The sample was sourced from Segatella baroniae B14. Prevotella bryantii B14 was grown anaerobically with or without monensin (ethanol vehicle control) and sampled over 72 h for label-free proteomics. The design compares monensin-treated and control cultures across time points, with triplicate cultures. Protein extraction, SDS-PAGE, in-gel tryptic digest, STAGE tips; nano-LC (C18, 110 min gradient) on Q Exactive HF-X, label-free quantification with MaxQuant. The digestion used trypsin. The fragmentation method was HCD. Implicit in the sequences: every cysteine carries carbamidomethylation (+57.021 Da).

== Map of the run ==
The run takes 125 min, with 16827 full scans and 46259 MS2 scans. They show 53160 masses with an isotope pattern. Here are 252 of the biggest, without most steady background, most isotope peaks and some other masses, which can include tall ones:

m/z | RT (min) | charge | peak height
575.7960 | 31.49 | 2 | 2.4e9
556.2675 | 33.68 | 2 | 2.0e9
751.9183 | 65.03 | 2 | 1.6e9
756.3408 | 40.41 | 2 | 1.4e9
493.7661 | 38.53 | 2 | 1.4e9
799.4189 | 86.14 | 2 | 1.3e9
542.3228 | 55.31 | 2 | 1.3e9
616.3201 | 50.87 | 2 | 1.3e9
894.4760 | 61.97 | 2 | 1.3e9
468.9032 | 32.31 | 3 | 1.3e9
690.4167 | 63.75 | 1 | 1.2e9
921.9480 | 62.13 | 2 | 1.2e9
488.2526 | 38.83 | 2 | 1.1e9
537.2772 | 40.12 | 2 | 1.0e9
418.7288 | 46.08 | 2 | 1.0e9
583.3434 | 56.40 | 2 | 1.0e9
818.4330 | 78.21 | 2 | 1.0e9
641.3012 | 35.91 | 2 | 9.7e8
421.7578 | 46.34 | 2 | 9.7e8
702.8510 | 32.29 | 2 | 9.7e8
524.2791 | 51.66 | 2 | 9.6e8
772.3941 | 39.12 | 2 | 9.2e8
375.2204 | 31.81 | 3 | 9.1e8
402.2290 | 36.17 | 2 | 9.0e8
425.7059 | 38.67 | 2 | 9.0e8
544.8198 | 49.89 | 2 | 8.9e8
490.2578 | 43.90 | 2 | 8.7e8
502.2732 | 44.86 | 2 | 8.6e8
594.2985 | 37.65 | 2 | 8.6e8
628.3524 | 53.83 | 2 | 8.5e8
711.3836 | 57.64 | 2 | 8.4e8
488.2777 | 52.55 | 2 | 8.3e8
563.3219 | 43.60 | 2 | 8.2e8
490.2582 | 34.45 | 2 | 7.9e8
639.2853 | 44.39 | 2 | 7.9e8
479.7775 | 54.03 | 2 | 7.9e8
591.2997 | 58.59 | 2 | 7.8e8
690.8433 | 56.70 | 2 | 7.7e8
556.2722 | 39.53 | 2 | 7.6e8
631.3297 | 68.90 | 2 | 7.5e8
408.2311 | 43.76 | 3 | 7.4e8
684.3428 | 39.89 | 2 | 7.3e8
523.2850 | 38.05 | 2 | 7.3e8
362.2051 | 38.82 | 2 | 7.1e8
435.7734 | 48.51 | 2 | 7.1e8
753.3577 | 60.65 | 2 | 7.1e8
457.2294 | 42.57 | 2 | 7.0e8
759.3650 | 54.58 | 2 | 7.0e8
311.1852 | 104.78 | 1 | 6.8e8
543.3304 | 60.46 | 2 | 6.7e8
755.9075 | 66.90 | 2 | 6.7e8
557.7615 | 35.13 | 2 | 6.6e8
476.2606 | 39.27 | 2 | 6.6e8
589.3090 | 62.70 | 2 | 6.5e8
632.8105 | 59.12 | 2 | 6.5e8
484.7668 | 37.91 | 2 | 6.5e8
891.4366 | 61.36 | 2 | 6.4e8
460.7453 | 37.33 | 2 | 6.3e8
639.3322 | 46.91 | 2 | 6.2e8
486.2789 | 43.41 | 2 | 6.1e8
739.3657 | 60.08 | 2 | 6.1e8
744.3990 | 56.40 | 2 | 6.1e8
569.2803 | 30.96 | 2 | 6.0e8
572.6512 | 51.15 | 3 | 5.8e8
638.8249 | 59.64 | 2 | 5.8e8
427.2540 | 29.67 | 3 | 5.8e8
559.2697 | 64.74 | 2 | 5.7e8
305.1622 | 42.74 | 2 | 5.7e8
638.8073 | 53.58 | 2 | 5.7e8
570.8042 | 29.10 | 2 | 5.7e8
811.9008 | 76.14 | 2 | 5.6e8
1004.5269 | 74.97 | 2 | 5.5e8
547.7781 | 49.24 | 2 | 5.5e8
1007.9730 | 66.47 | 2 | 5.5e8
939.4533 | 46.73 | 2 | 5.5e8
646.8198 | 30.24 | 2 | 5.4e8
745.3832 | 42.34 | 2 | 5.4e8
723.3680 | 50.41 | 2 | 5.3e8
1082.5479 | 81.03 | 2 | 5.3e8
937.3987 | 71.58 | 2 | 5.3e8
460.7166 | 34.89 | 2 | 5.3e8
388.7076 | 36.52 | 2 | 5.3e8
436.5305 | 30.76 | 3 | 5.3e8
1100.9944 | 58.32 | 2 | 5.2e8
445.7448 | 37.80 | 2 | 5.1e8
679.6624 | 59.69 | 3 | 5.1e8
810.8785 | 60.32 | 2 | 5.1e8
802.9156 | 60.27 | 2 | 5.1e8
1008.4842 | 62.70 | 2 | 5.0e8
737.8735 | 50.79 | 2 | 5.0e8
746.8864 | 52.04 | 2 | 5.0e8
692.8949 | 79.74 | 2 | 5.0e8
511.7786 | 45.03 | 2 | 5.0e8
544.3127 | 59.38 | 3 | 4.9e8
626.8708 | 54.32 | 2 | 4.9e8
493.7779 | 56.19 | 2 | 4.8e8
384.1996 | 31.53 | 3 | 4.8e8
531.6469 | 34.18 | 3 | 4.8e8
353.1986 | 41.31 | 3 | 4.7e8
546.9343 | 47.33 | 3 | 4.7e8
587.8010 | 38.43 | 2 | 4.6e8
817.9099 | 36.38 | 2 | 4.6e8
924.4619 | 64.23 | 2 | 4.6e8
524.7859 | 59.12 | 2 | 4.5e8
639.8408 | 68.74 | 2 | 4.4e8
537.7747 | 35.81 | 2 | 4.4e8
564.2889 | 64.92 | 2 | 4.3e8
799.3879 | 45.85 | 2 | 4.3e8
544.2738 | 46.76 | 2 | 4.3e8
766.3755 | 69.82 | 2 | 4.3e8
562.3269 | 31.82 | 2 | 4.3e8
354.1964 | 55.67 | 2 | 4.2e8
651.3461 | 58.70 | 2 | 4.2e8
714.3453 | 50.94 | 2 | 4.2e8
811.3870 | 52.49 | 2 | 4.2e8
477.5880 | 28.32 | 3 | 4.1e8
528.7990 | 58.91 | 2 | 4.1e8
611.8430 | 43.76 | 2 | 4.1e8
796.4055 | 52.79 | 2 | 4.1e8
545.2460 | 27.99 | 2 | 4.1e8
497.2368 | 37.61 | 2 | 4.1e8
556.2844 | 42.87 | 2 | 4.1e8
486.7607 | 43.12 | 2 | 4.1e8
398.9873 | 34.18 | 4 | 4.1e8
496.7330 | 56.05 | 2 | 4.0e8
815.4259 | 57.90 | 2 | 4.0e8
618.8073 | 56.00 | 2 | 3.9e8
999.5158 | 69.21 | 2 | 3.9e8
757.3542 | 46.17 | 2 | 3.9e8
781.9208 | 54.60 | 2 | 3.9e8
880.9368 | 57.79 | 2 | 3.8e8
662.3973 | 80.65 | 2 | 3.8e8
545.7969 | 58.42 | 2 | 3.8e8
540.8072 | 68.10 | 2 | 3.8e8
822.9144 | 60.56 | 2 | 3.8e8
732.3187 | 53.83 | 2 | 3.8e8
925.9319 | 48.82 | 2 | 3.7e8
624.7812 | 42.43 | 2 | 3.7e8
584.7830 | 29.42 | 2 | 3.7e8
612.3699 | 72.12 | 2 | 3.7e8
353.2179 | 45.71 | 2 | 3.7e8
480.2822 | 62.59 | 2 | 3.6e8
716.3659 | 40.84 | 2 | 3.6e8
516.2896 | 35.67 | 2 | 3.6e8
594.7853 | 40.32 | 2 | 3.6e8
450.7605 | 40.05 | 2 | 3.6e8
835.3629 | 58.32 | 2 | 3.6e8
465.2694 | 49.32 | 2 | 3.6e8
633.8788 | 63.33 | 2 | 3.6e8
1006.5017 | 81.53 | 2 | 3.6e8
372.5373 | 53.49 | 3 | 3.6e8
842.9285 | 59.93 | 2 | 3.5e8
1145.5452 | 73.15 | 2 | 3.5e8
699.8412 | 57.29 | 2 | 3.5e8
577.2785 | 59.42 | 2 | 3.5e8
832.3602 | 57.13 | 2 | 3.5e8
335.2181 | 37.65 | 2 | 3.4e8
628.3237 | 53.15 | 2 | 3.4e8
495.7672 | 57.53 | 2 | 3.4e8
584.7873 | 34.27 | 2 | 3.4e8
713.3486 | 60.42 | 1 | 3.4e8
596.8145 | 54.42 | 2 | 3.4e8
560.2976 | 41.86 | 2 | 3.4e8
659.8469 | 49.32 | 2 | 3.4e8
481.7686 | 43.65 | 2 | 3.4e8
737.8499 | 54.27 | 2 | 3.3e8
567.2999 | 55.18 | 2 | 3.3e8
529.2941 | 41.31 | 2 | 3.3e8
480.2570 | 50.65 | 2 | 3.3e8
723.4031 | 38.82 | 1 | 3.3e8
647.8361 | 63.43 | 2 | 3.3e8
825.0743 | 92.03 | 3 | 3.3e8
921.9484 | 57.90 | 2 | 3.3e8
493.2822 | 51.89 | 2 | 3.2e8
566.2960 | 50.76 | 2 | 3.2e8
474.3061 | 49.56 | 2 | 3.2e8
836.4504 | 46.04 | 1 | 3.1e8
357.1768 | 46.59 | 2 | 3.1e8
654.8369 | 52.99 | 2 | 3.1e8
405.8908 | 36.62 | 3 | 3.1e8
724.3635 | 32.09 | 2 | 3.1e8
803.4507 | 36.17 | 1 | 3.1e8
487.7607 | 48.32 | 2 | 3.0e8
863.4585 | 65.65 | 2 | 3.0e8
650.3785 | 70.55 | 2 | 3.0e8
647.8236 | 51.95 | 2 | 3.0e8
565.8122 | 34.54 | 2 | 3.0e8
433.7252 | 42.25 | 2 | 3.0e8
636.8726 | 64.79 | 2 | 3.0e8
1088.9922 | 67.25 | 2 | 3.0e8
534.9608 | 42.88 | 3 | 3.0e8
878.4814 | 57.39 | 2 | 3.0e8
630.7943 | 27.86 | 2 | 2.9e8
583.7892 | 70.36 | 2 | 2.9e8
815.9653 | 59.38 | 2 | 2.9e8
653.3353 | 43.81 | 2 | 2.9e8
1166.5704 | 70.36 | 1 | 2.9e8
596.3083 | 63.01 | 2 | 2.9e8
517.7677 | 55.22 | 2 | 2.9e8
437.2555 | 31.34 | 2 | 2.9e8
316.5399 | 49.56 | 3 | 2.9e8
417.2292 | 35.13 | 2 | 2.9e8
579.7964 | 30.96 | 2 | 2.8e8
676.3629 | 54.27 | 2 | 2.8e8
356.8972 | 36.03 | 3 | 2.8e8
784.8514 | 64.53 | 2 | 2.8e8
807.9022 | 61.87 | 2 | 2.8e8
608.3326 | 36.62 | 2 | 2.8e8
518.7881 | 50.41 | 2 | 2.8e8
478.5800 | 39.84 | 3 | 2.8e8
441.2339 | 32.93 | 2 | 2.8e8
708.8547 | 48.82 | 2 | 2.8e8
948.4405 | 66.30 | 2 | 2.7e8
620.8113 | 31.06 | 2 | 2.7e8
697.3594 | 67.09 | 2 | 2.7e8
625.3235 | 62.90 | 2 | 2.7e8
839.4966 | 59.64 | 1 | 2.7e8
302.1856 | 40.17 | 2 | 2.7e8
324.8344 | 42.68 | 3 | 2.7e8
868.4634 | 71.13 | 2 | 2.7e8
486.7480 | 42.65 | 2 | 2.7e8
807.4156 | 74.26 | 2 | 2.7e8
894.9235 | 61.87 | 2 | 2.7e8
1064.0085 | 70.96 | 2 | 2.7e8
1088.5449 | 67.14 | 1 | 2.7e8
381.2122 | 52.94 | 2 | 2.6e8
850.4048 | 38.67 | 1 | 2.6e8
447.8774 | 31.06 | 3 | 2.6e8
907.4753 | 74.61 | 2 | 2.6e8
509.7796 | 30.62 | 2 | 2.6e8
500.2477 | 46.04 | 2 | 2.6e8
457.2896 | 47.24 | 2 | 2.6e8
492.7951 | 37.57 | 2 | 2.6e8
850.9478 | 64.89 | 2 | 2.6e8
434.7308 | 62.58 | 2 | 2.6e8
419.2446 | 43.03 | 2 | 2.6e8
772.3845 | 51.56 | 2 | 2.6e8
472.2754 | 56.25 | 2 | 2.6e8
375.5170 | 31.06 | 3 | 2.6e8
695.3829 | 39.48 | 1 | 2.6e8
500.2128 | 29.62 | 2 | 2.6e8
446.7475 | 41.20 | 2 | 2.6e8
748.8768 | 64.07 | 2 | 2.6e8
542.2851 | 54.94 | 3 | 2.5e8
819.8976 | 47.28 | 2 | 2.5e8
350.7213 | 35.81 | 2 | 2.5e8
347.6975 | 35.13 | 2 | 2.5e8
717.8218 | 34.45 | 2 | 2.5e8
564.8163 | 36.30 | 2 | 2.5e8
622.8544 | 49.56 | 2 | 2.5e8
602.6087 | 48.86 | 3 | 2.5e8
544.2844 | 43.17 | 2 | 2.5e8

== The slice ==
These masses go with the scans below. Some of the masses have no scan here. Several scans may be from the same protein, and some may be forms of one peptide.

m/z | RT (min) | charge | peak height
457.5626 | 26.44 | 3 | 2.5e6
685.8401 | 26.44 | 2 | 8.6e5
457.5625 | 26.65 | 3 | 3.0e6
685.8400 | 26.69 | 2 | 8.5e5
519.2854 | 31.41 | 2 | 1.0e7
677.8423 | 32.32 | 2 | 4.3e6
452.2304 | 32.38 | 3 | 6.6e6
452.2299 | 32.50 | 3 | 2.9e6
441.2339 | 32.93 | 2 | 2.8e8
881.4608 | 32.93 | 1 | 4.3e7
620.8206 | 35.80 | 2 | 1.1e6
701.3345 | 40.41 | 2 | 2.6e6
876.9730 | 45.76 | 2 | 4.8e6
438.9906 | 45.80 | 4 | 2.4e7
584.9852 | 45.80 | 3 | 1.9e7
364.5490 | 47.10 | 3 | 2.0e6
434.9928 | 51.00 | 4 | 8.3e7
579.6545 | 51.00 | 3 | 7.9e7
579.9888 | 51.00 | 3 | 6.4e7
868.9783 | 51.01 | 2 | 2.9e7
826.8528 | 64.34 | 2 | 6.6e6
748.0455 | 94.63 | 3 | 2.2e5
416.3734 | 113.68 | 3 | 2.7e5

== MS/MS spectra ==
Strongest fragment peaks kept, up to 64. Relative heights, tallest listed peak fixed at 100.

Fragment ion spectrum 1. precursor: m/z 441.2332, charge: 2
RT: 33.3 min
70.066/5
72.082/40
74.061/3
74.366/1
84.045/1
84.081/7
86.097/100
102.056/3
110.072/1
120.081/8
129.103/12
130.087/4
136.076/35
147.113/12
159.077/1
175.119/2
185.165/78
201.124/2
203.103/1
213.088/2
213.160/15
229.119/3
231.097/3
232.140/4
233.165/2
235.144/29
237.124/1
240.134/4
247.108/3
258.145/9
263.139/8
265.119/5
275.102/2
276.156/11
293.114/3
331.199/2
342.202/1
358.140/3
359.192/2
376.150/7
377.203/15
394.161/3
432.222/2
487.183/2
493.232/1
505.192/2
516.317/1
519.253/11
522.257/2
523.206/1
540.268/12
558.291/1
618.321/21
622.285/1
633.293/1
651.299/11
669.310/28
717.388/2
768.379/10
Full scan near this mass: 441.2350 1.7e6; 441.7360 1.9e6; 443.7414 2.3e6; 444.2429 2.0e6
Rank 1: LVEYTEK, probability 99%
Protein: Exo-1,4-beta glucosidase (PBR_0352, D8DY03, Segatella baroniae)
Peak assignments: imm(V) = 72.082, imm(T) = 74.061, imm(E-H2O) = 84.045, imm(K-NH3) = 84.081, imm(L/I) = 86.097, imm(E) = 102.056, y1-H2O = 129.103, y1-NH3 = 130.087, imm(Y) = 136.076, y1 = 147.113, a2 = 185.165, internal-VE-CO = 201.124, internal-TE-CO = 203.103, internal-TE-H2O = 213.088, b2 = 213.160, internal-VE = 229.119, internal-TE = 231.097, internal-YT-CO = 237.124, internal-YT-H2O = 247.108, y2-H2O = 258.145, internal-YT = 265.119, internal-EY-H2O = 275.102, y2 = 276.156, internal-EY = 293.114, b3 = 342.202, y3-H2O = 359.192, internal-EYT-H2O = 376.150, y3 = 377.203, internal-EYT = 394.161, internal-VEYT = 493.232, y4-H2O = 522.257, internal-EYTE = 523.206, y4 = 540.268, y5-H2O = 651.299, y5 = 669.310, y6 = 768.379

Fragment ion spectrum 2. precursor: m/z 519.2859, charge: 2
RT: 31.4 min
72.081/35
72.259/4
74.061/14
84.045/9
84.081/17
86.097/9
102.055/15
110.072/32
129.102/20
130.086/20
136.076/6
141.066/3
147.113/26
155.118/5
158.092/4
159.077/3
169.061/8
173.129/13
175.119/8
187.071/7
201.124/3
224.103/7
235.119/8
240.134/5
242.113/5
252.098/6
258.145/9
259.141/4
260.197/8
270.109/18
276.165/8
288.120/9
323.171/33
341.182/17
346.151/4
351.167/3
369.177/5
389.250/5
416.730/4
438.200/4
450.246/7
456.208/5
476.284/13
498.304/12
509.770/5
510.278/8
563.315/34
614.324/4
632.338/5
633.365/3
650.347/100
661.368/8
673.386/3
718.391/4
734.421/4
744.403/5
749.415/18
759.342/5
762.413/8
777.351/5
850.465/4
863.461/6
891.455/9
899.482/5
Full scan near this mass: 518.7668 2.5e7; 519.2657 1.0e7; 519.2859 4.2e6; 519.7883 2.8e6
Rank 1: RLVEYTEK, probability 98%
Protein: Exo-1,4-beta glucosidase (PBR_0352, D8DY03, Segatella baroniae)
Peak assignments: imm(V) = 72.081, imm(T) = 74.061, imm(E-H2O) = 84.045, imm(K-NH3) = 84.081, imm(L/I) = 86.097, imm(E) = 102.055, y1-H2O = 129.102, y1-NH3 = 130.086, imm(Y) = 136.076, y1 = 147.113, y2-H2O = 258.145, b4 = 498.304, parent-H2O(2+) = 510.278, b5 = 661.368, a6 = 734.421, b6-H2O = 744.403, b6 = 762.413, a7 = 863.461, b7 = 891.455

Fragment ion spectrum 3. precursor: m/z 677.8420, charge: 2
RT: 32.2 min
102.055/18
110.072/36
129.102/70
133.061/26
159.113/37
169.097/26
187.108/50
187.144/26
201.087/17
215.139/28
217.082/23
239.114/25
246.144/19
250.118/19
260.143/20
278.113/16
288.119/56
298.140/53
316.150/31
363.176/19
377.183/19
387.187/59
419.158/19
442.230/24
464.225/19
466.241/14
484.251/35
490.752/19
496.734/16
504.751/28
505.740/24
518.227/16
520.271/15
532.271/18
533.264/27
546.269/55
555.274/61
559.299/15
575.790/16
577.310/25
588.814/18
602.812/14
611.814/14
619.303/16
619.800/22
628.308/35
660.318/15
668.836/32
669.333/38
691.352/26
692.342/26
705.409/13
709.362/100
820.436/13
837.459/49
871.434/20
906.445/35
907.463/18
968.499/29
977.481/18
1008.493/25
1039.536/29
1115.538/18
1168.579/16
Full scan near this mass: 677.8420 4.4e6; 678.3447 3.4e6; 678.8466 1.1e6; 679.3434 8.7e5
Rank 1: VSEAMKPQHTLN, probability 99%
Protein: Exo-1,4-beta glucosidase (PBR_0352, D8DY03, Segatella baroniae)
Peak assignments: imm(E) = 102.055, imm(H) = 110.072, y1 = 133.061, a2 = 159.113, b2-H2O = 169.097, b2 = 187.108, internal-TL-CO = 187.144, internal-EA = 201.087, internal-TL = 215.139, internal-SE = 217.082, internal-HT = 239.114, y2 = 246.144, internal-MK = 260.143, internal-SEA = 288.119, b3-H2O = 298.140, b3 = 316.150, internal-PQH = 363.176, b4 = 387.187, internal-SEAM = 419.158, internal-PQHT = 464.225, y4-H2O = 466.241, y4 = 484.251, b9(2+) = 504.751, b5 = 518.227, y9(2+) = 520.271, b10-H2O(2+) = 546.269, b10(2+) = 555.274, y10-H2O(2+) = 575.790, internal-PQHTL = 577.310, b11-H2O(2+) = 602.812, b11(2+) = 611.814, y11-H2O(2+) = 619.303, y11-NH3(2+) = 619.800, y11(2+) = 628.308, parent-H2O(2+) = 668.836, parent-NH3(2+) = 669.333, y6-H2O = 691.352, y6-NH3 = 692.342, y6 = 709.362, y7-NH3 = 820.436, y7 = 837.459, b8 = 871.434, y8 = 968.499, b9 = 1008.493, y9 = 1039.536, y10 = 1168.579

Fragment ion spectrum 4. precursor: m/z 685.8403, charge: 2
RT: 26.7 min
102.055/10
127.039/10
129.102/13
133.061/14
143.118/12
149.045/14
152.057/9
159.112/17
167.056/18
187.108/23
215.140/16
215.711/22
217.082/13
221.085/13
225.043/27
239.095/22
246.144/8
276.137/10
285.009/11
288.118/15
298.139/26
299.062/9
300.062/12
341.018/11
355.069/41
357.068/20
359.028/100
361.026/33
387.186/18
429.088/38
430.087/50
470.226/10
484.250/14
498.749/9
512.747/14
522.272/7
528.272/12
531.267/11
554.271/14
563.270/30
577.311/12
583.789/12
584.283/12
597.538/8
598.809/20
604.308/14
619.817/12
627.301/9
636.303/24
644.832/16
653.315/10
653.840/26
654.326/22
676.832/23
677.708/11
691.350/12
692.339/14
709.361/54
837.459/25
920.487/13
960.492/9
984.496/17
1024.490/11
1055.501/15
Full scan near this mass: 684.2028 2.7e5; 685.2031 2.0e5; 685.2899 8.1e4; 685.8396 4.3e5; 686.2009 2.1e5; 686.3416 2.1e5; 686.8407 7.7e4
Relative to scan 3, this peptide measures about 16.00 Da heavier. Recurring here: scan 3's b2, b4, y1, y2, y4, y6 and y7. Shifted by that mass, divided by the ion's charge: scan 3's b9 to 1024.490, b9(2+) to 512.747, b10(2+) to 563.270, b11(2+) to 619.817, y8 to 984.496.
Rank 1: VSEAM(ox)KPQHTLN, probability 99%
Protein: Exo-1,4-beta glucosidase (PBR_0352, D8DY03, Segatella baroniae)
Peak assignments: imm(E) = 102.055, y1 = 133.061, a2 = 159.112, b2 = 187.108, y2 = 246.144, internal-SEA = 288.118, b3-H2O = 298.139, b4 = 387.186, b5-CH4SO = 470.226, y4 = 484.250, b9(2+) = 512.747, y9(2+) = 528.272, b10-H2O(2+) = 554.271, b10(2+) = 563.270, internal-PQHTL = 577.311, y10-H2O(2+) = 583.789, y10-NH3(2+) = 584.283, y11-CH4SO(2+) = 604.308, b11(2+) = 619.817, y11-H2O(2+) = 627.301, y11(2+) = 636.303, parent-CH4SO(2+) = 653.840, parent-H2O(2+) = 676.832, y6-H2O = 691.350, y6-NH3 = 692.339, y6 = 709.361, y7 = 837.459, b9-CH4SO = 960.492, y8 = 984.496, b9 = 1024.490

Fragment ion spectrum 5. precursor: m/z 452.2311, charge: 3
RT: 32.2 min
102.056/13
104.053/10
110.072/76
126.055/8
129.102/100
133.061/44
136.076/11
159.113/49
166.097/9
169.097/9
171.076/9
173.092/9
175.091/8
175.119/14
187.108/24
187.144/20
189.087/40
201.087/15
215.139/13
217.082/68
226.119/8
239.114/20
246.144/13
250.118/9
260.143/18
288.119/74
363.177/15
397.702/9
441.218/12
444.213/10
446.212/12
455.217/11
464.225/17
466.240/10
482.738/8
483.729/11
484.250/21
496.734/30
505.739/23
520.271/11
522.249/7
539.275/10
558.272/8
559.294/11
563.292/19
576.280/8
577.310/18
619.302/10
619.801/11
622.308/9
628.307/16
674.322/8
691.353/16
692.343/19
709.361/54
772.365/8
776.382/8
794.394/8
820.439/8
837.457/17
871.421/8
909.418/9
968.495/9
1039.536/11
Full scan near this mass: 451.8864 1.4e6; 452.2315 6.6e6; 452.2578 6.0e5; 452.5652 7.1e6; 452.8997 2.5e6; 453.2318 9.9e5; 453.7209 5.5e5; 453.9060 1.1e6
Same neutral mass as scan 3, in a different charge state and at about the same time. The peaks in common include that scan's y2, y4, y6, y7, y8, y9, y9(2+) and y11(2+).
Rank 1: VSEAMKPQHTLN, probability 99%
Protein: Exo-1,4-beta glucosidase (PBR_0352, D8DY03, Segatella baroniae)
Peak assignments: imm(E) = 102.056, imm(M) = 104.053, imm(H) = 110.072, y1 = 133.061, a2 = 159.113, b2-H2O = 169.097, b2 = 187.108, y2 = 246.144, internal-SEA = 288.119, internal-PQH = 363.177, internal-PQHT = 464.225, y4-H2O = 466.240, y4 = 484.250, y9(2+) = 520.271, y10-NH3(2+) = 576.280, internal-PQHTL = 577.310, y11-H2O(2+) = 619.302, y11-NH3(2+) = 619.801, y11(2+) = 628.307, y6-H2O = 691.353, y6 = 709.361, y7 = 837.457, y8 = 968.495, y9 = 1039.536

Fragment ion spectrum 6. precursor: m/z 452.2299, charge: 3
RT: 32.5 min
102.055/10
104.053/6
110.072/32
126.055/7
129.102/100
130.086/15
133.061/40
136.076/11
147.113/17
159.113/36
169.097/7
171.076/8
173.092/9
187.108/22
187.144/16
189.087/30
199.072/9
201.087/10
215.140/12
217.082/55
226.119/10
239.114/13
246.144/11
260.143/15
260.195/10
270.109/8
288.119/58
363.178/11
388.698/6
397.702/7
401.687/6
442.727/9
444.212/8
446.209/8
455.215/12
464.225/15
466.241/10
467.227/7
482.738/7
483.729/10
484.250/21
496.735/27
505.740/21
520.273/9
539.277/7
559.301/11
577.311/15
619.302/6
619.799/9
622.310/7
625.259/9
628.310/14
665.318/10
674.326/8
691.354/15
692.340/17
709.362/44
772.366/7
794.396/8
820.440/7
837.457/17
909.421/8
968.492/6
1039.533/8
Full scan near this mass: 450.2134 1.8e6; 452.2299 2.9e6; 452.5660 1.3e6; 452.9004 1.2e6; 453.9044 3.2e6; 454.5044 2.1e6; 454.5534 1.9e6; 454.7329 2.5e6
Same neutral mass as scan 3, at another charge and at about the same time. Shared peaks include that scan's y2, y4, y6, y7, y8, y9, y9(2+) and y11(2+).
Rank 1: VSEAMKPQHTLN, probability 99%
Protein: Exo-1,4-beta glucosidase (PBR_0352, D8DY03, Segatella baroniae)
Peak assignments: imm(E) = 102.055, imm(M) = 104.053, imm(H) = 110.072, y1 = 133.061, a2 = 159.113, b2-H2O = 169.097, b2 = 187.108, y2 = 246.144, internal-SEA-H2O = 270.109, internal-SEA = 288.119, internal-PQH = 363.178, internal-PQHT = 464.225, y4-H2O = 466.241, y4-NH3 = 467.227, y4 = 484.250, y9(2+) = 520.273, internal-PQHTL = 577.311, y11-H2O(2+) = 619.302, y11-NH3(2+) = 619.799, y11(2+) = 628.310, y6-H2O = 691.354, y6-NH3 = 692.340, y6 = 709.362, y7 = 837.457, y8 = 968.492, y9 = 1039.533

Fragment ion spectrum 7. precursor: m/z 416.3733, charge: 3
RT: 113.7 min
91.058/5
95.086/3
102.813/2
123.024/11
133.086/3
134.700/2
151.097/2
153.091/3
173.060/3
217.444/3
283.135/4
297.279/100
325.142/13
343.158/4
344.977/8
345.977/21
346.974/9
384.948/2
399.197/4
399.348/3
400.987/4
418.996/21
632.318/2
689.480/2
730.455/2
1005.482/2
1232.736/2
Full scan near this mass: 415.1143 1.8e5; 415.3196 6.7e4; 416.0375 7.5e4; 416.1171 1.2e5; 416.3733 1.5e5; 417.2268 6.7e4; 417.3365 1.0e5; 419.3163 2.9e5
Rank 1: unknown

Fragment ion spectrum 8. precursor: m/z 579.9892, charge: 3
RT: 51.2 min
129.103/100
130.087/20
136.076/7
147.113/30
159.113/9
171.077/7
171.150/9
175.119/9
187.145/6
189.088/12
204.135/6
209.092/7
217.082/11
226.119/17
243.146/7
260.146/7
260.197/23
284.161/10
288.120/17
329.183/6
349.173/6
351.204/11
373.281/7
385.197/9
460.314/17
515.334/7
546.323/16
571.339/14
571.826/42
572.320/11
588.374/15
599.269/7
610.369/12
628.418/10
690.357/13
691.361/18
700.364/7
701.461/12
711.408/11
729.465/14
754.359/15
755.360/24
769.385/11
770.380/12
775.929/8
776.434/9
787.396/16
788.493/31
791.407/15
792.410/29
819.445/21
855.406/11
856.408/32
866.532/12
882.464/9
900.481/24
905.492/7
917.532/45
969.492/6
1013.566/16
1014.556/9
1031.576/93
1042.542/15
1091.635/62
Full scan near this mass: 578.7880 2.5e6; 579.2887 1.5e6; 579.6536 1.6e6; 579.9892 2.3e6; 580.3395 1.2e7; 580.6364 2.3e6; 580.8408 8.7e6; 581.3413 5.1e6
Rank 1: VSEAMKPQHTLNLLR via the M+1 peak, probability 99%
Protein: Exo-1,4-beta glucosidase (PBR_0352, D8DY03, Segatella baroniae)
Peak assignments: a2 = 159.113, y1 = 175.119, y4 = 515.334, y9(2+) = 546.323, y10(2+) = 610.369, y5 = 628.418, y12(2+) = 711.408, y6 = 729.465, y13(2+) = 775.929, y13(2+) M+1 = 776.434, y14(2+) = 819.445, y7 = 866.532, y9 = 1091.635

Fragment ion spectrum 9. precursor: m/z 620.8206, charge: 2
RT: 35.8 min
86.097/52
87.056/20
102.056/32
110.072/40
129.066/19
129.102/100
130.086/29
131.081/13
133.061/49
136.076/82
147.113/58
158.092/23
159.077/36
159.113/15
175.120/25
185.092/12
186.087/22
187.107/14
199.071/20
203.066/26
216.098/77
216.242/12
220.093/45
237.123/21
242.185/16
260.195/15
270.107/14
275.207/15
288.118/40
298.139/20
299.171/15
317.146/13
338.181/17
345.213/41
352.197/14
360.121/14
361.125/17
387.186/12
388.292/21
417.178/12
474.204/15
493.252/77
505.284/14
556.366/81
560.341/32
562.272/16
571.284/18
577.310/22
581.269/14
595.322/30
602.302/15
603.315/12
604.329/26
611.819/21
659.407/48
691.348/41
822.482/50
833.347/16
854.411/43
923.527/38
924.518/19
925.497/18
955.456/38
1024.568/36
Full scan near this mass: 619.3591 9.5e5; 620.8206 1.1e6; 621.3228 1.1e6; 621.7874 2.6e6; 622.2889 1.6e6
Against scan 6, this peptide measures about 114.04 Da lighter. Shared peaks include scan 6's b2. Moved by the same mass, divided by the ion's charge: scan 6's y6 to 595.322 (y5 here), y9 to 925.497 (y8 here), y11(2+) to 571.284 (y10(2+) here).
Rank 1: VSEAMKPQHTL, probability 70%
Protein: Exo-1,4-beta glucosidase (PBR_0352, D8DY03, Segatella baroniae), if the peptide is right
Peak assignments: imm(L/I) = 86.097, imm(E) = 102.056, imm(H) = 110.072, a2 = 159.113, b2 = 187.107, b3-H2O = 298.139, y3-H2O = 352.197, b4 = 387.186, y10(2+) = 571.284, y5-H2O = 577.310, y5 = 595.322, parent-H2O(2+) = 611.819, b8-NH3 = 854.411, y8 = 925.497

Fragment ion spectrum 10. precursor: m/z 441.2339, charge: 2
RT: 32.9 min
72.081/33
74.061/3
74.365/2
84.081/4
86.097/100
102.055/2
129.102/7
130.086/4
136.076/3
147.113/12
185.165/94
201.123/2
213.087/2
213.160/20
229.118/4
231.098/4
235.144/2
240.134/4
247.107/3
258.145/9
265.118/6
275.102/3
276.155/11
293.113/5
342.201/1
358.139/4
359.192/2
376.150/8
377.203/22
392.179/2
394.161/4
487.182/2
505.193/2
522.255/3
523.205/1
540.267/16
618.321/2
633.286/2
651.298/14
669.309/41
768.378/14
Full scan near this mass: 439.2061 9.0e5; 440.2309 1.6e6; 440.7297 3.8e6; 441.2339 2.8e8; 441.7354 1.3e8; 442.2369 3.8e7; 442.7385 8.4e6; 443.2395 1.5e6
The same precursor as scan 1 and at about the same time. The peaks in common include scan 1's b2, b3, y1, y2, y3, y4, y5 and y6.
Rank 1: LVEYTEK, probability 99%
Protein: Exo-1,4-beta glucosidase (PBR_0352, D8DY03, Segatella baroniae)
Peak assignments: imm(V) = 72.081, imm(T) = 74.061, imm(K-NH3) = 84.081, imm(L/I) = 86.097, imm(E) = 102.055, y1-H2O = 129.102, y1-NH3 = 130.086, imm(Y) = 136.076, y1 = 147.113, a2 = 185.165, internal-VE-CO = 201.123, internal-TE-H2O = 213.087, b2 = 213.160, internal-VE = 229.118, internal-TE = 231.098, internal-YT-H2O = 247.107, y2-H2O = 258.145, internal-YT = 265.118, internal-EY-H2O = 275.102, y2 = 276.155, internal-EY = 293.113, b3 = 342.201, y3-H2O = 359.192, internal-EYT-H2O = 376.150, y3 = 377.203, internal-VEY = 392.179, internal-EYT = 394.161, y4-H2O = 522.255, internal-EYTE = 523.205, y4 = 540.267, y5-H2O = 651.298, y5 = 669.309, y6 = 768.378

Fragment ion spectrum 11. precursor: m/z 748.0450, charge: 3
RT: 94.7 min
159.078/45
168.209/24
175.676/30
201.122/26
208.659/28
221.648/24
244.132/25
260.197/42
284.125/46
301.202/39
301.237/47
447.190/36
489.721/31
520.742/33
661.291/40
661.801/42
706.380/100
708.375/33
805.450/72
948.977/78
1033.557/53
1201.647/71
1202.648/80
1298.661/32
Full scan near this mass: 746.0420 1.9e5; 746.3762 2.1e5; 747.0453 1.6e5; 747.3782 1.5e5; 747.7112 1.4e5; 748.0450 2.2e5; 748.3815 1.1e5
Rank 1: none found

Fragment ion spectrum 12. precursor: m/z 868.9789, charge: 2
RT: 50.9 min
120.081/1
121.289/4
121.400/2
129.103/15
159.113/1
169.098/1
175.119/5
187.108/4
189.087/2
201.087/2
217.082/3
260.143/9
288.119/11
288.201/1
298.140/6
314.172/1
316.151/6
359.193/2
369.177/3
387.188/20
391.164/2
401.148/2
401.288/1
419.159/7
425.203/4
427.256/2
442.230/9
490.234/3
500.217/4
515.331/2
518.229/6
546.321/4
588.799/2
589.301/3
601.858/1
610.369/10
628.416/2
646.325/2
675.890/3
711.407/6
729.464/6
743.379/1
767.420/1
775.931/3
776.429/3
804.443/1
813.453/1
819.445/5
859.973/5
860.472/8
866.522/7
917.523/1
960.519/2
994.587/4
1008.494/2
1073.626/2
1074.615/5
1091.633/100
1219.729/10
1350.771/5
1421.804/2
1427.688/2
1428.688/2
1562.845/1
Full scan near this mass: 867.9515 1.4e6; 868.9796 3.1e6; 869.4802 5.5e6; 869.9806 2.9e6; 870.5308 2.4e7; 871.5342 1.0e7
Against scan 5, the neutral mass is about 382.27 Da heavier. Shared peaks include that scan's b2. Shifted by that mass: scan 5's y1 to 515.331 (y4 here), y2 to 628.416 (y5 here), y4 to 866.522 (y7 here), y6 to 1091.633 (y9 here), y7 to 1219.729 (y10 here).
Rank 1: VSEAMKPQHTLNLLR, probability 99%
Protein: Exo-1,4-beta glucosidase (PBR_0352, D8DY03, Segatella baroniae)
Peak assignments: a2 = 159.113, b2-H2O = 169.098, y1 = 175.119, b2 = 187.108, internal-SE-CO = 189.087, internal-EA = 201.087, internal-SE = 217.082, internal-MK = 260.143, internal-SEA = 288.119, y2 = 288.201, b3-H2O = 298.140, b3 = 316.151, a4 = 359.193, b4-H2O = 369.177, b4 = 387.188, y3 = 401.288, internal-SEAM = 419.159, a5 = 490.234, b5-H2O = 500.217, y4 = 515.331, b5 = 518.229, y9(2+) = 546.321, y10-NH3(2+) = 601.858, y10(2+) = 610.369, y5 = 628.416, b6 = 646.325, y11(2+) = 675.890, y12(2+) = 711.407, y6 = 729.464, b7 = 743.379, y13-NH3(2+) = 767.420, y13(2+) = 775.931, y13(2+) M+1 = 776.429, y14(2+) = 819.445, parent-H2O(2+) = 859.973, parent-NH3(2+) = 860.472, y7 = 866.522, y8 = 994.587, b9 = 1008.494, y9-H2O = 1073.626, y9-NH3 = 1074.615, y9 = 1091.633, y10 = 1219.729, y11 = 1350.771, y12 = 1421.804, b14 = 1562.845

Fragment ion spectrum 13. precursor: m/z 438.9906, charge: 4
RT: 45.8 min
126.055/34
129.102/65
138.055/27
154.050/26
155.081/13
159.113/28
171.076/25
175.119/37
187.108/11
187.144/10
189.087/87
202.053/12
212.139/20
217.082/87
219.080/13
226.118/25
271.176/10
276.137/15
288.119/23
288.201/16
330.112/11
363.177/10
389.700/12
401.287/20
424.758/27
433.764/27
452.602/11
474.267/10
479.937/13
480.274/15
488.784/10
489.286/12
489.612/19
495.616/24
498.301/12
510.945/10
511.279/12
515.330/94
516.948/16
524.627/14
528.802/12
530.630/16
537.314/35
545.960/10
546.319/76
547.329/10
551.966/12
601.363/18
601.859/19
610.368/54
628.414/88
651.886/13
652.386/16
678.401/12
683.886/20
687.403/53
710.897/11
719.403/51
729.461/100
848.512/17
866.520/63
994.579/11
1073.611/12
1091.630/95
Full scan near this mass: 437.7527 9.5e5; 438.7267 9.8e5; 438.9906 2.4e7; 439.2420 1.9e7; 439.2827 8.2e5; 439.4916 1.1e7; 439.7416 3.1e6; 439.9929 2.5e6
Compared with scan 12, this peptide measures about 15.99 Da heavier. The peaks in common include scan 12's y4, y5, y6, y7, y8, y9, y9(2+) and y10(2+). Shifted by that mass, divided by the ion's charge: that scan's y11(2+) to 683.886, y12(2+) to 719.403.
Rank 1: VSEAM(ox)KPQHTLNLLR, probability 99%
Protein: Exo-1,4-beta glucosidase (PBR_0352, D8DY03, Segatella baroniae)
Peak assignments: a2 = 159.113, y1 = 175.119, b2 = 187.108, internal-SE-CO = 189.087, internal-SE = 217.082, internal-AM(ox) = 219.080, internal-PQ = 226.118, y2-NH3 = 271.176, internal-M(ox)K = 276.137, internal-SEA = 288.119, y2 = 288.201, internal-PQH = 363.177, y3 = 401.287, y7-H2O(2+) = 424.758, y7(2+) = 433.764, y12(3+) = 479.937, y12(3+) M+1 = 480.274, y8-H2O(2+) = 488.784, y8-H2O(2+) M+1 = 489.286, y4-NH3 = 498.301, y4 = 515.330, y9-H2O(2+) = 537.314, y9(2+) = 546.319, y14(3+) = 551.966, y10-H2O(2+) = 601.363, y10-NH3(2+) = 601.859, y10(2+) = 610.368, y5 = 628.414, y11-CH4SO(2+) = 651.886, y11-CH4SO(2+) M+1 = 652.386, y11(2+) = 683.886, y12-CH4SO(2+) = 687.403, y12-NH3(2+) = 710.897, y12(2+) = 719.403, y6 = 729.461, y7-H2O = 848.512, y7 = 866.520, y8 = 994.579, y9 = 1091.630

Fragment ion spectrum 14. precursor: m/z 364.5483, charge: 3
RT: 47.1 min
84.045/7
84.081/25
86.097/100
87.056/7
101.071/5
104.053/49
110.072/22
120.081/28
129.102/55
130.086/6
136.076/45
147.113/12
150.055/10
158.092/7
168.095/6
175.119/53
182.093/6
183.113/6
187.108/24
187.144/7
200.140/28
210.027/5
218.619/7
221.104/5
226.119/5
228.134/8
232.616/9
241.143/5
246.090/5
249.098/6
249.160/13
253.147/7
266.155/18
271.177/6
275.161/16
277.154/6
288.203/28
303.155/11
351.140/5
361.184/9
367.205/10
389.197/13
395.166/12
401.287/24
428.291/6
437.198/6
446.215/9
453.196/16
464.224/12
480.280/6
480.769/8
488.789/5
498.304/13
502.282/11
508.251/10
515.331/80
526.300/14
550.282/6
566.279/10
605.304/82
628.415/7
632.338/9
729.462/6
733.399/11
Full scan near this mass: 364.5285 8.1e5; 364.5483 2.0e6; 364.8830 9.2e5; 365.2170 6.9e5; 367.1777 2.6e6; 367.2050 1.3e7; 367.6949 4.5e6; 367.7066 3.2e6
Against scan 12, the neutral mass is about 645.32 Da lighter. The peaks in common include scan 12's y1, y2, y3, y4, y5 and y6.
Rank 1: PQHTLNLLR, probability 99%
Protein: Exo-1,4-beta glucosidase (PBR_0352, D8DY03, Segatella baroniae)
Peak assignments: imm(Q-NH3) = 84.045, imm(L/I) = 86.097, imm(N) = 87.056, imm(Q) = 101.071, imm(H) = 110.072, y1-NH3 = 158.092, y1 = 175.119, b3(2+) = 182.093, b2 = 226.119, b4(2+) = 232.616, y2-NH3 = 271.177, y2 = 288.203, y3 = 401.287, b4-H2O = 446.215, b4 = 464.224, y8-H2O(2+) = 488.789, y4-NH3 = 498.304, y4 = 515.331, y5 = 628.415, y6 = 729.462

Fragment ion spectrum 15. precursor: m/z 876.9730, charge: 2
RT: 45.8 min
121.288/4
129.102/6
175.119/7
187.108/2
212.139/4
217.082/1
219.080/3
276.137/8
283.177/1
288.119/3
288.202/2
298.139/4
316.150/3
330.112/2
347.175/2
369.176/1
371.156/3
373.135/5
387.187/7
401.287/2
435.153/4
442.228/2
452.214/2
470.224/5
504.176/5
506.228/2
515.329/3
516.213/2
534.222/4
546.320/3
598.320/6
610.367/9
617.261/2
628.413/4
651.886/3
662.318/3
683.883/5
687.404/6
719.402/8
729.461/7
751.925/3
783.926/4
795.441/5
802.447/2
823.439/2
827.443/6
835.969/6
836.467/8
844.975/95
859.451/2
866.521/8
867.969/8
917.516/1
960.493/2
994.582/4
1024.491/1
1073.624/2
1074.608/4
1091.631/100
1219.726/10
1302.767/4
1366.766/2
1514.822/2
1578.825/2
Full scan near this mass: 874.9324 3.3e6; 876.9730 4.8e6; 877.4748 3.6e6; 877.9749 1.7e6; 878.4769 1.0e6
The same neutral mass as scan 13, in a different charge state and at about the same time. Shared peaks include scan 13's y6, y7, y8, y9, y9(2+), y10(2+), y11(2+) and y12(2+).
Rank 1: VSEAM(ox)KPQHTLNLLR, probability 99%
Protein: Exo-1,4-beta glucosidase (PBR_0352, D8DY03, Segatella baroniae)
Peak assignments: y1 = 175.119, b2 = 187.108, internal-SE = 217.082, internal-AM(ox) = 219.080, internal-M(ox)K = 276.137, internal-SEA = 288.119, y2 = 288.202, b3-H2O = 298.139, b3 = 316.150, internal-AM(ox)K = 347.175, b4-H2O = 369.176, b4 = 387.187, y3 = 401.287, internal-SEAM(ox) = 435.153, b5-CH4SO = 470.224, a5 = 506.228, y4 = 515.329, b5-H2O = 516.213, b5 = 534.222, y9(2+) = 546.320, b6-CH4SO = 598.320, y10(2+) = 610.367, y5 = 628.413, y11-CH4SO(2+) = 651.886, b6 = 662.318, y11(2+) = 683.883, y12-CH4SO(2+) = 687.404, y12(2+) = 719.402, y6 = 729.461, y13-CH4SO(2+) = 751.925, y13(2+) = 783.926, y14-CH4SO(2+) = 795.441, y14(2+) = 827.443, parent-CH4SO(2+) = 844.975, y7 = 866.521, parent-H2O(2+) = 867.969, b9-CH4SO = 960.493, y8 = 994.582, b9 = 1024.491, y9-H2O = 1073.624, y9-NH3 = 1074.608, y9 = 1091.631, y10 = 1219.726, y11-CH4SO = 1302.767, y11 = 1366.766, b14 = 1578.825

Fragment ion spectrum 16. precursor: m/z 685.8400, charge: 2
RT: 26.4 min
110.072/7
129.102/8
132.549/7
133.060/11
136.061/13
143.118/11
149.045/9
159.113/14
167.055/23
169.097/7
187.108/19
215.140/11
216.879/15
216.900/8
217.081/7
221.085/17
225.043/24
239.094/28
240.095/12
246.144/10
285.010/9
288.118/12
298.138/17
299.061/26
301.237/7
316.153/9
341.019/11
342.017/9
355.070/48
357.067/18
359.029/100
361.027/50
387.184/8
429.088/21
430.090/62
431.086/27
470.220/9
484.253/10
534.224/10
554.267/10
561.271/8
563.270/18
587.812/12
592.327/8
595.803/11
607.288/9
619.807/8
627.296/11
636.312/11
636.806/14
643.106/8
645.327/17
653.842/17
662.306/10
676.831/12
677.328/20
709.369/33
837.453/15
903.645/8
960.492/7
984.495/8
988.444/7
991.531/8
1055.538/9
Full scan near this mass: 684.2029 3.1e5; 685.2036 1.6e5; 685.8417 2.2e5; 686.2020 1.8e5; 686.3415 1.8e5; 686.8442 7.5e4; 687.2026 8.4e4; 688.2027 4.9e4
Same precursor as scan 4 and at about the same time. The peaks in common include that scan's b11(2+), y1, y2, y4, y6, y7, y8 and y11(2+).
Rank 1: VSEAM(ox)KPQHTLN, probability 99%
Protein: Exo-1,4-beta glucosidase (PBR_0352, D8DY03, Segatella baroniae)
Peak assignments: imm(H) = 110.072, y1 = 133.060, a2 = 159.113, b2-H2O = 169.097, b2 = 187.108, y2 = 246.144, internal-SEA = 288.118, b3-H2O = 298.138, b3 = 316.153, b4 = 387.184, y4 = 484.253, b5 = 534.224, b10-H2O(2+) = 554.267, b10(2+) = 563.270, b11(2+) = 619.807, y11-H2O(2+) = 627.296, y11(2+) = 636.312, parent-CH4SO(2+) = 653.842, b6 = 662.306, parent-H2O(2+) = 676.831, parent-NH3(2+) = 677.328, y6 = 709.369, y7 = 837.453, b9-CH4SO = 960.492, y8 = 984.495, y9-CH4SO = 991.531, y9 = 1055.538

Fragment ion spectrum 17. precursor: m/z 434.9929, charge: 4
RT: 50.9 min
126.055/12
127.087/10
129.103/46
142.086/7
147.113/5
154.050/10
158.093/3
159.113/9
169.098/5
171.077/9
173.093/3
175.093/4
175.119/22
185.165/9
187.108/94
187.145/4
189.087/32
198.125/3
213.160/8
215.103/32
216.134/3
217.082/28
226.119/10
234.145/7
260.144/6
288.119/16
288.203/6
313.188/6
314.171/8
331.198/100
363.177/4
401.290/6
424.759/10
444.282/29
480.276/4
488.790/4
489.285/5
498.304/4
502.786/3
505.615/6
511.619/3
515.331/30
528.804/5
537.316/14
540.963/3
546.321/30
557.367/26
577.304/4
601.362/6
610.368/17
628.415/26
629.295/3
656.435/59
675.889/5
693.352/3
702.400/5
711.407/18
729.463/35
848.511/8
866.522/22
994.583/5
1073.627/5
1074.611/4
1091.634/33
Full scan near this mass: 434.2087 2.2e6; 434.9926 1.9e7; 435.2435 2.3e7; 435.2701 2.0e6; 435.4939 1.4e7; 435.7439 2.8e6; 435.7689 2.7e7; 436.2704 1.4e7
Same neutral mass as scan 12, in a different charge state and at about the same time. Shared peaks include scan 12's y6, y7, y8, y9, y9(2+), y10(2+), y11(2+) and y12(2+).
Rank 1: VSEAMKPQHTLNLLR, probability 99%
Protein: Exo-1,4-beta glucosidase (PBR_0352, D8DY03, Segatella baroniae)
Peak assignments: y1-NH3 = 158.093, a2 = 159.113, b2-H2O = 169.098, y1 = 175.119, b2 = 187.108, internal-SE-CO = 189.087, internal-PQ-CO = 198.125, internal-SE = 217.082, internal-PQ = 226.119, internal-MK = 260.144, internal-SEA = 288.119, y2 = 288.203, internal-PQH = 363.177, y3 = 401.290, y7-H2O(2+) = 424.759, y8-H2O(2+) = 488.790, y8-NH3(2+) = 489.285, y4-NH3 = 498.304, y4 = 515.331, y9-H2O(2+) = 537.316, y9(2+) = 546.321, y10-H2O(2+) = 601.362, y10(2+) = 610.368, y5 = 628.415, b6-NH3 = 629.295, y11(2+) = 675.889, y12-H2O(2+) = 702.400, y12(2+) = 711.407, y6 = 729.463, y7-H2O = 848.511, y7 = 866.522, y8 = 994.583, y9-H2O = 1073.627, y9-NH3 = 1074.611, y9 = 1091.634

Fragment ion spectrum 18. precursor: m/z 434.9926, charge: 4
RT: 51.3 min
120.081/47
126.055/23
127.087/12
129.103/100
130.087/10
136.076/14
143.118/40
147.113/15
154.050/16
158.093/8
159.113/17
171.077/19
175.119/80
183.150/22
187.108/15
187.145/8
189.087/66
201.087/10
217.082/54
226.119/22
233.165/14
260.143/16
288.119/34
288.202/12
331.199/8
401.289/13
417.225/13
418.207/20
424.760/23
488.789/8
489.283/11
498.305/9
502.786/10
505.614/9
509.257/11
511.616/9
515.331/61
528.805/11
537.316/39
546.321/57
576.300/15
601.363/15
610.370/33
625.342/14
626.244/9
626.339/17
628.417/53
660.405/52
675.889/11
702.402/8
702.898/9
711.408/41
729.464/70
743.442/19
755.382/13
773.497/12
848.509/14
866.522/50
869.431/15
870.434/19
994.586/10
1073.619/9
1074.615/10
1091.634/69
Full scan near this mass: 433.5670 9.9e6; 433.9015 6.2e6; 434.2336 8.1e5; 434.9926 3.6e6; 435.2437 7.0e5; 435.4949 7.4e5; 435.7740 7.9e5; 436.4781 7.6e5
Same precursor as scan 17 and at about the same time. Shared peaks include scan 17's y6, y7, y8, y9, y9(2+), y10(2+), y11(2+) and y12(2+).
Rank 1: VSEAMKPQHTLNLLR, probability 99%
Protein: Exo-1,4-beta glucosidase (PBR_0352, D8DY03, Segatella baroniae)
Peak assignments: y1-NH3 = 158.093, a2 = 159.113, y1 = 175.119, b2 = 187.108, internal-SE-CO = 189.087, internal-EA = 201.087, internal-SE = 217.082, internal-PQ = 226.119, internal-MK = 260.143, internal-SEA = 288.119, y2 = 288.202, y3 = 401.289, y7-H2O(2+) = 424.760, y8-H2O(2+) = 488.789, y8-NH3(2+) = 489.283, y4-NH3 = 498.305, y4 = 515.331, y9-H2O(2+) = 537.316, y9(2+) = 546.321, y10-H2O(2+) = 601.363, y10(2+) = 610.370, y5 = 628.417, y11(2+) = 675.889, y12-H2O(2+) = 702.402, y12-NH3(2+) = 702.898, y12(2+) = 711.408, y6 = 729.464, y7-H2O = 848.509, y7 = 866.522, y8 = 994.586, y9-H2O = 1073.619, y9-NH3 = 1074.615, y9 = 1091.634

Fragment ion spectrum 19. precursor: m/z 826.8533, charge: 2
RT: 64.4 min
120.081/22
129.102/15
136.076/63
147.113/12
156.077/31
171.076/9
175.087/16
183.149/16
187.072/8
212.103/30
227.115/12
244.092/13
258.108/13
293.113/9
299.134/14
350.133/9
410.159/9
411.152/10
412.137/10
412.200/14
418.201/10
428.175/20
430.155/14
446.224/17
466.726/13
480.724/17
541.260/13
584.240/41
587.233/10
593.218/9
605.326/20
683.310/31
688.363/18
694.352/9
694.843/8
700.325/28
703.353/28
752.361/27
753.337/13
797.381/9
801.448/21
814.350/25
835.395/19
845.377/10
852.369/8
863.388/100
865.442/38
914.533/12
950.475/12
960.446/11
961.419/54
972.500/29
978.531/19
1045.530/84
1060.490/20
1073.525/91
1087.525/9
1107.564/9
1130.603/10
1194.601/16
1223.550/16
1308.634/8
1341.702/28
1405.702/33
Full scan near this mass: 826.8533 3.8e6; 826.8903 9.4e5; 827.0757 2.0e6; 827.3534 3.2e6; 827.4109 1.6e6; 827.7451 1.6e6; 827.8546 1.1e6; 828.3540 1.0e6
Rank 1: GDAGEYVFMVGDNAAH, probability 99%
Protein: Exo-1,4-beta glucosidase (PBR_0352, D8DY03, Segatella baroniae)
Peak assignments: imm(F) = 120.081, imm(Y) = 136.076, y1 = 156.077, y2 = 227.115, b3 = 244.092, internal-AGE = 258.108, internal-GEY = 350.133, b5 = 430.155, y6 = 584.240, b6 = 593.218, y7 = 683.310, y8 = 814.350, y9 = 961.419, y10 = 1060.490, y11 = 1223.550

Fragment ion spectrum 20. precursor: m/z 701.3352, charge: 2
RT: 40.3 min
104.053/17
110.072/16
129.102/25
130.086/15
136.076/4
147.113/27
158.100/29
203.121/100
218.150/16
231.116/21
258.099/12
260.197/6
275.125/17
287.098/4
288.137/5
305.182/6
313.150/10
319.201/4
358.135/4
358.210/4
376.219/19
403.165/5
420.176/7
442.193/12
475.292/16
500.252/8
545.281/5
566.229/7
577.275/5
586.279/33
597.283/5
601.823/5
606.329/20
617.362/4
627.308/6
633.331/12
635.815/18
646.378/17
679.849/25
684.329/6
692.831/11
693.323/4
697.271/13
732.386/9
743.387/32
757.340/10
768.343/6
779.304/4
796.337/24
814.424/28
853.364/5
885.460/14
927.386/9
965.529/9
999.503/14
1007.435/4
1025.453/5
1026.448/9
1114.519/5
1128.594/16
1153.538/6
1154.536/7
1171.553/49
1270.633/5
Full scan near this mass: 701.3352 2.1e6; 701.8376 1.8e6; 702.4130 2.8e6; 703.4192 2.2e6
Rank 1: MVGDNAAHMVGTAK, probability 99%
Protein: Exo-1,4-beta glucosidase (PBR_0352, D8DY03, Segatella baroniae)
Peak assignments: imm(M) = 104.053, imm(H) = 110.072, y1-H2O = 129.102, y1-NH3 = 130.086, y1 = 147.113, a2 = 203.121, y2 = 218.150, b2 = 231.116, internal-GDN = 287.098, b3 = 288.137, y3 = 319.201, internal-GDNA = 358.135, y4-H2O = 358.210, y4 = 376.219, b4 = 403.165, y5 = 475.292, y10(2+) = 500.252, y12-H2O(2+) = 577.275, y12(2+) = 586.279, y6 = 606.329, y13(2+) = 635.815, y7 = 743.387, a8 = 768.343, b8 = 796.337, y8 = 814.424, y9 = 885.460, b9 = 927.386, y10 = 999.503, b10 = 1026.448, y12-H2O = 1153.538, y12-NH3 = 1154.536, y12 = 1171.553

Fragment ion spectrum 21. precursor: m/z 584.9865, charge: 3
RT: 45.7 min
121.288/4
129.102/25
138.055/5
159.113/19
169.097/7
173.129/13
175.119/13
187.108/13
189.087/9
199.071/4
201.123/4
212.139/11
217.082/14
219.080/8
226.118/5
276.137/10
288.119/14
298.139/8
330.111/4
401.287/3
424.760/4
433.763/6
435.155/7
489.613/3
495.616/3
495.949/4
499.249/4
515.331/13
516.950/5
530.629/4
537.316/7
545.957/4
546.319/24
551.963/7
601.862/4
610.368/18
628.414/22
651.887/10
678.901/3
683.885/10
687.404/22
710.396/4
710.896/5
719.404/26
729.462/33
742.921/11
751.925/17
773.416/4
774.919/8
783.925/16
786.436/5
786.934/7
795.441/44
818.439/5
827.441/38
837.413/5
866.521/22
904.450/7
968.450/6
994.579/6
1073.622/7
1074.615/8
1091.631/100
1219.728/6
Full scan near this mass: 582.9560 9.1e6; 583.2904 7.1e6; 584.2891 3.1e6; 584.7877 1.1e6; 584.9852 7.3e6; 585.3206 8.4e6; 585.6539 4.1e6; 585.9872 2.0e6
The same neutral mass as scan 13, at another charge and at about the same time. Shared peaks include that scan's y7(2+), y8, y9, y9(2+), y10(2+), y11(2+), y12(2+) and y14(3+).
Rank 1: VSEAM(ox)KPQHTLNLLR, probability 99%
Protein: Exo-1,4-beta glucosidase (PBR_0352, D8DY03, Segatella baroniae)
Peak assignments: a2 = 159.113, b2-H2O = 169.097, y1 = 175.119, b2 = 187.108, internal-SE-CO = 189.087, internal-SE-H2O = 199.071, internal-SE = 217.082, internal-AM(ox) = 219.080, internal-PQ = 226.118, internal-M(ox)K = 276.137, internal-SEA = 288.119, b3-H2O = 298.139, y3 = 401.287, y7-H2O(2+) = 424.760, y7(2+) = 433.763, internal-SEAM(ox) = 435.155, y4 = 515.331, y9-H2O(2+) = 537.316, y9(2+) = 546.319, y14(3+) = 551.963, y10(2+) = 610.368, y5 = 628.414, y11-CH4SO(2+) = 651.887, y11(2+) = 683.885, y12-CH4SO(2+) = 687.404, y12-H2O(2+) = 710.396, y12-NH3(2+) = 710.896, y12(2+) = 719.404, y6 = 729.462, y13-CH4SO(2+) = 751.925, y13-H2O(2+) = 774.919, y13(2+) = 783.925, y14-CH4SO(2+) = 795.441, y14-H2O(2+) = 818.439, y14(2+) = 827.441, y7 = 866.521, y8 = 994.579, y9-H2O = 1073.622, y9-NH3 = 1074.615, y9 = 1091.631, y10 = 1219.728

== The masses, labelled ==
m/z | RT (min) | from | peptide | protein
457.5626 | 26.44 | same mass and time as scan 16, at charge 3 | VSEAM(ox)KPQHTLN | Exo-1,4-beta glucosidase (D8DY03)
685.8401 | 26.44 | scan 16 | VSEAM(ox)KPQHTLN | Exo-1,4-beta glucosidase (D8DY03)
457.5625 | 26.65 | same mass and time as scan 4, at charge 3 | VSEAM(ox)KPQHTLN | Exo-1,4-beta glucosidase (D8DY03)
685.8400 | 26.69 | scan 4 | VSEAM(ox)KPQHTLN | Exo-1,4-beta glucosidase (D8DY03)
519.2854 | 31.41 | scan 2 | RLVEYTEK | Exo-1,4-beta glucosidase (D8DY03)
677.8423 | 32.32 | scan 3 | VSEAMKPQHTLN | Exo-1,4-beta glucosidase (D8DY03)
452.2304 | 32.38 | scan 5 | VSEAMKPQHTLN | Exo-1,4-beta glucosidase (D8DY03)
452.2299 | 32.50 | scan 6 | VSEAMKPQHTLN | Exo-1,4-beta glucosidase (D8DY03)
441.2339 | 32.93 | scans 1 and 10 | LVEYTEK | Exo-1,4-beta glucosidase (D8DY03)
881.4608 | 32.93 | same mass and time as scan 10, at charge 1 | LVEYTEK | Exo-1,4-beta glucosidase (D8DY03)
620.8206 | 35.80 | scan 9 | VSEAMKPQHTL (uncertain) | Exo-1,4-beta glucosidase (D8DY03), if the peptide is right
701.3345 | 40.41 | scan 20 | MVGDNAAHMVGTAK | Exo-1,4-beta glucosidase (D8DY03)
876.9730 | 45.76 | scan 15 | VSEAM(ox)KPQHTLNLLR | Exo-1,4-beta glucosidase (D8DY03)
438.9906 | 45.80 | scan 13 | VSEAM(ox)KPQHTLNLLR | Exo-1,4-beta glucosidase (D8DY03)
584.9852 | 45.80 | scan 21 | VSEAM(ox)KPQHTLNLLR | Exo-1,4-beta glucosidase (D8DY03)
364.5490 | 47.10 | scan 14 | PQHTLNLLR | Exo-1,4-beta glucosidase (D8DY03)
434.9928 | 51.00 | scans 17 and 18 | VSEAMKPQHTLNLLR | Exo-1,4-beta glucosidase (D8DY03)
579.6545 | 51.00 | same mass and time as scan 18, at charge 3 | VSEAMKPQHTLNLLR | Exo-1,4-beta glucosidase (D8DY03)
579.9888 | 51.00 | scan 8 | VSEAMKPQHTLNLLR via the M+1 peak | Exo-1,4-beta glucosidase (D8DY03)
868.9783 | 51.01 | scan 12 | VSEAMKPQHTLNLLR | Exo-1,4-beta glucosidase (D8DY03)
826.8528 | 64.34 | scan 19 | GDAGEYVFMVGDNAAH | Exo-1,4-beta glucosidase (D8DY03)
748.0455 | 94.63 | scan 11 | unassigned | -
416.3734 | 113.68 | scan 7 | unassigned | -

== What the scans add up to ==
- Scans 1, 2, 3, 4, 5, 6, 8, 10, 12, 13, 14, 15, 16, 17, 18, 19, 20 and 21: 7 peptides of Exo-1,4-beta glucosidase (PBR_0352, D8DY03, Segatella baroniae). These scans cover residues 737-758 and 760-782 of its 785 residues. Scan 9 may belong here too.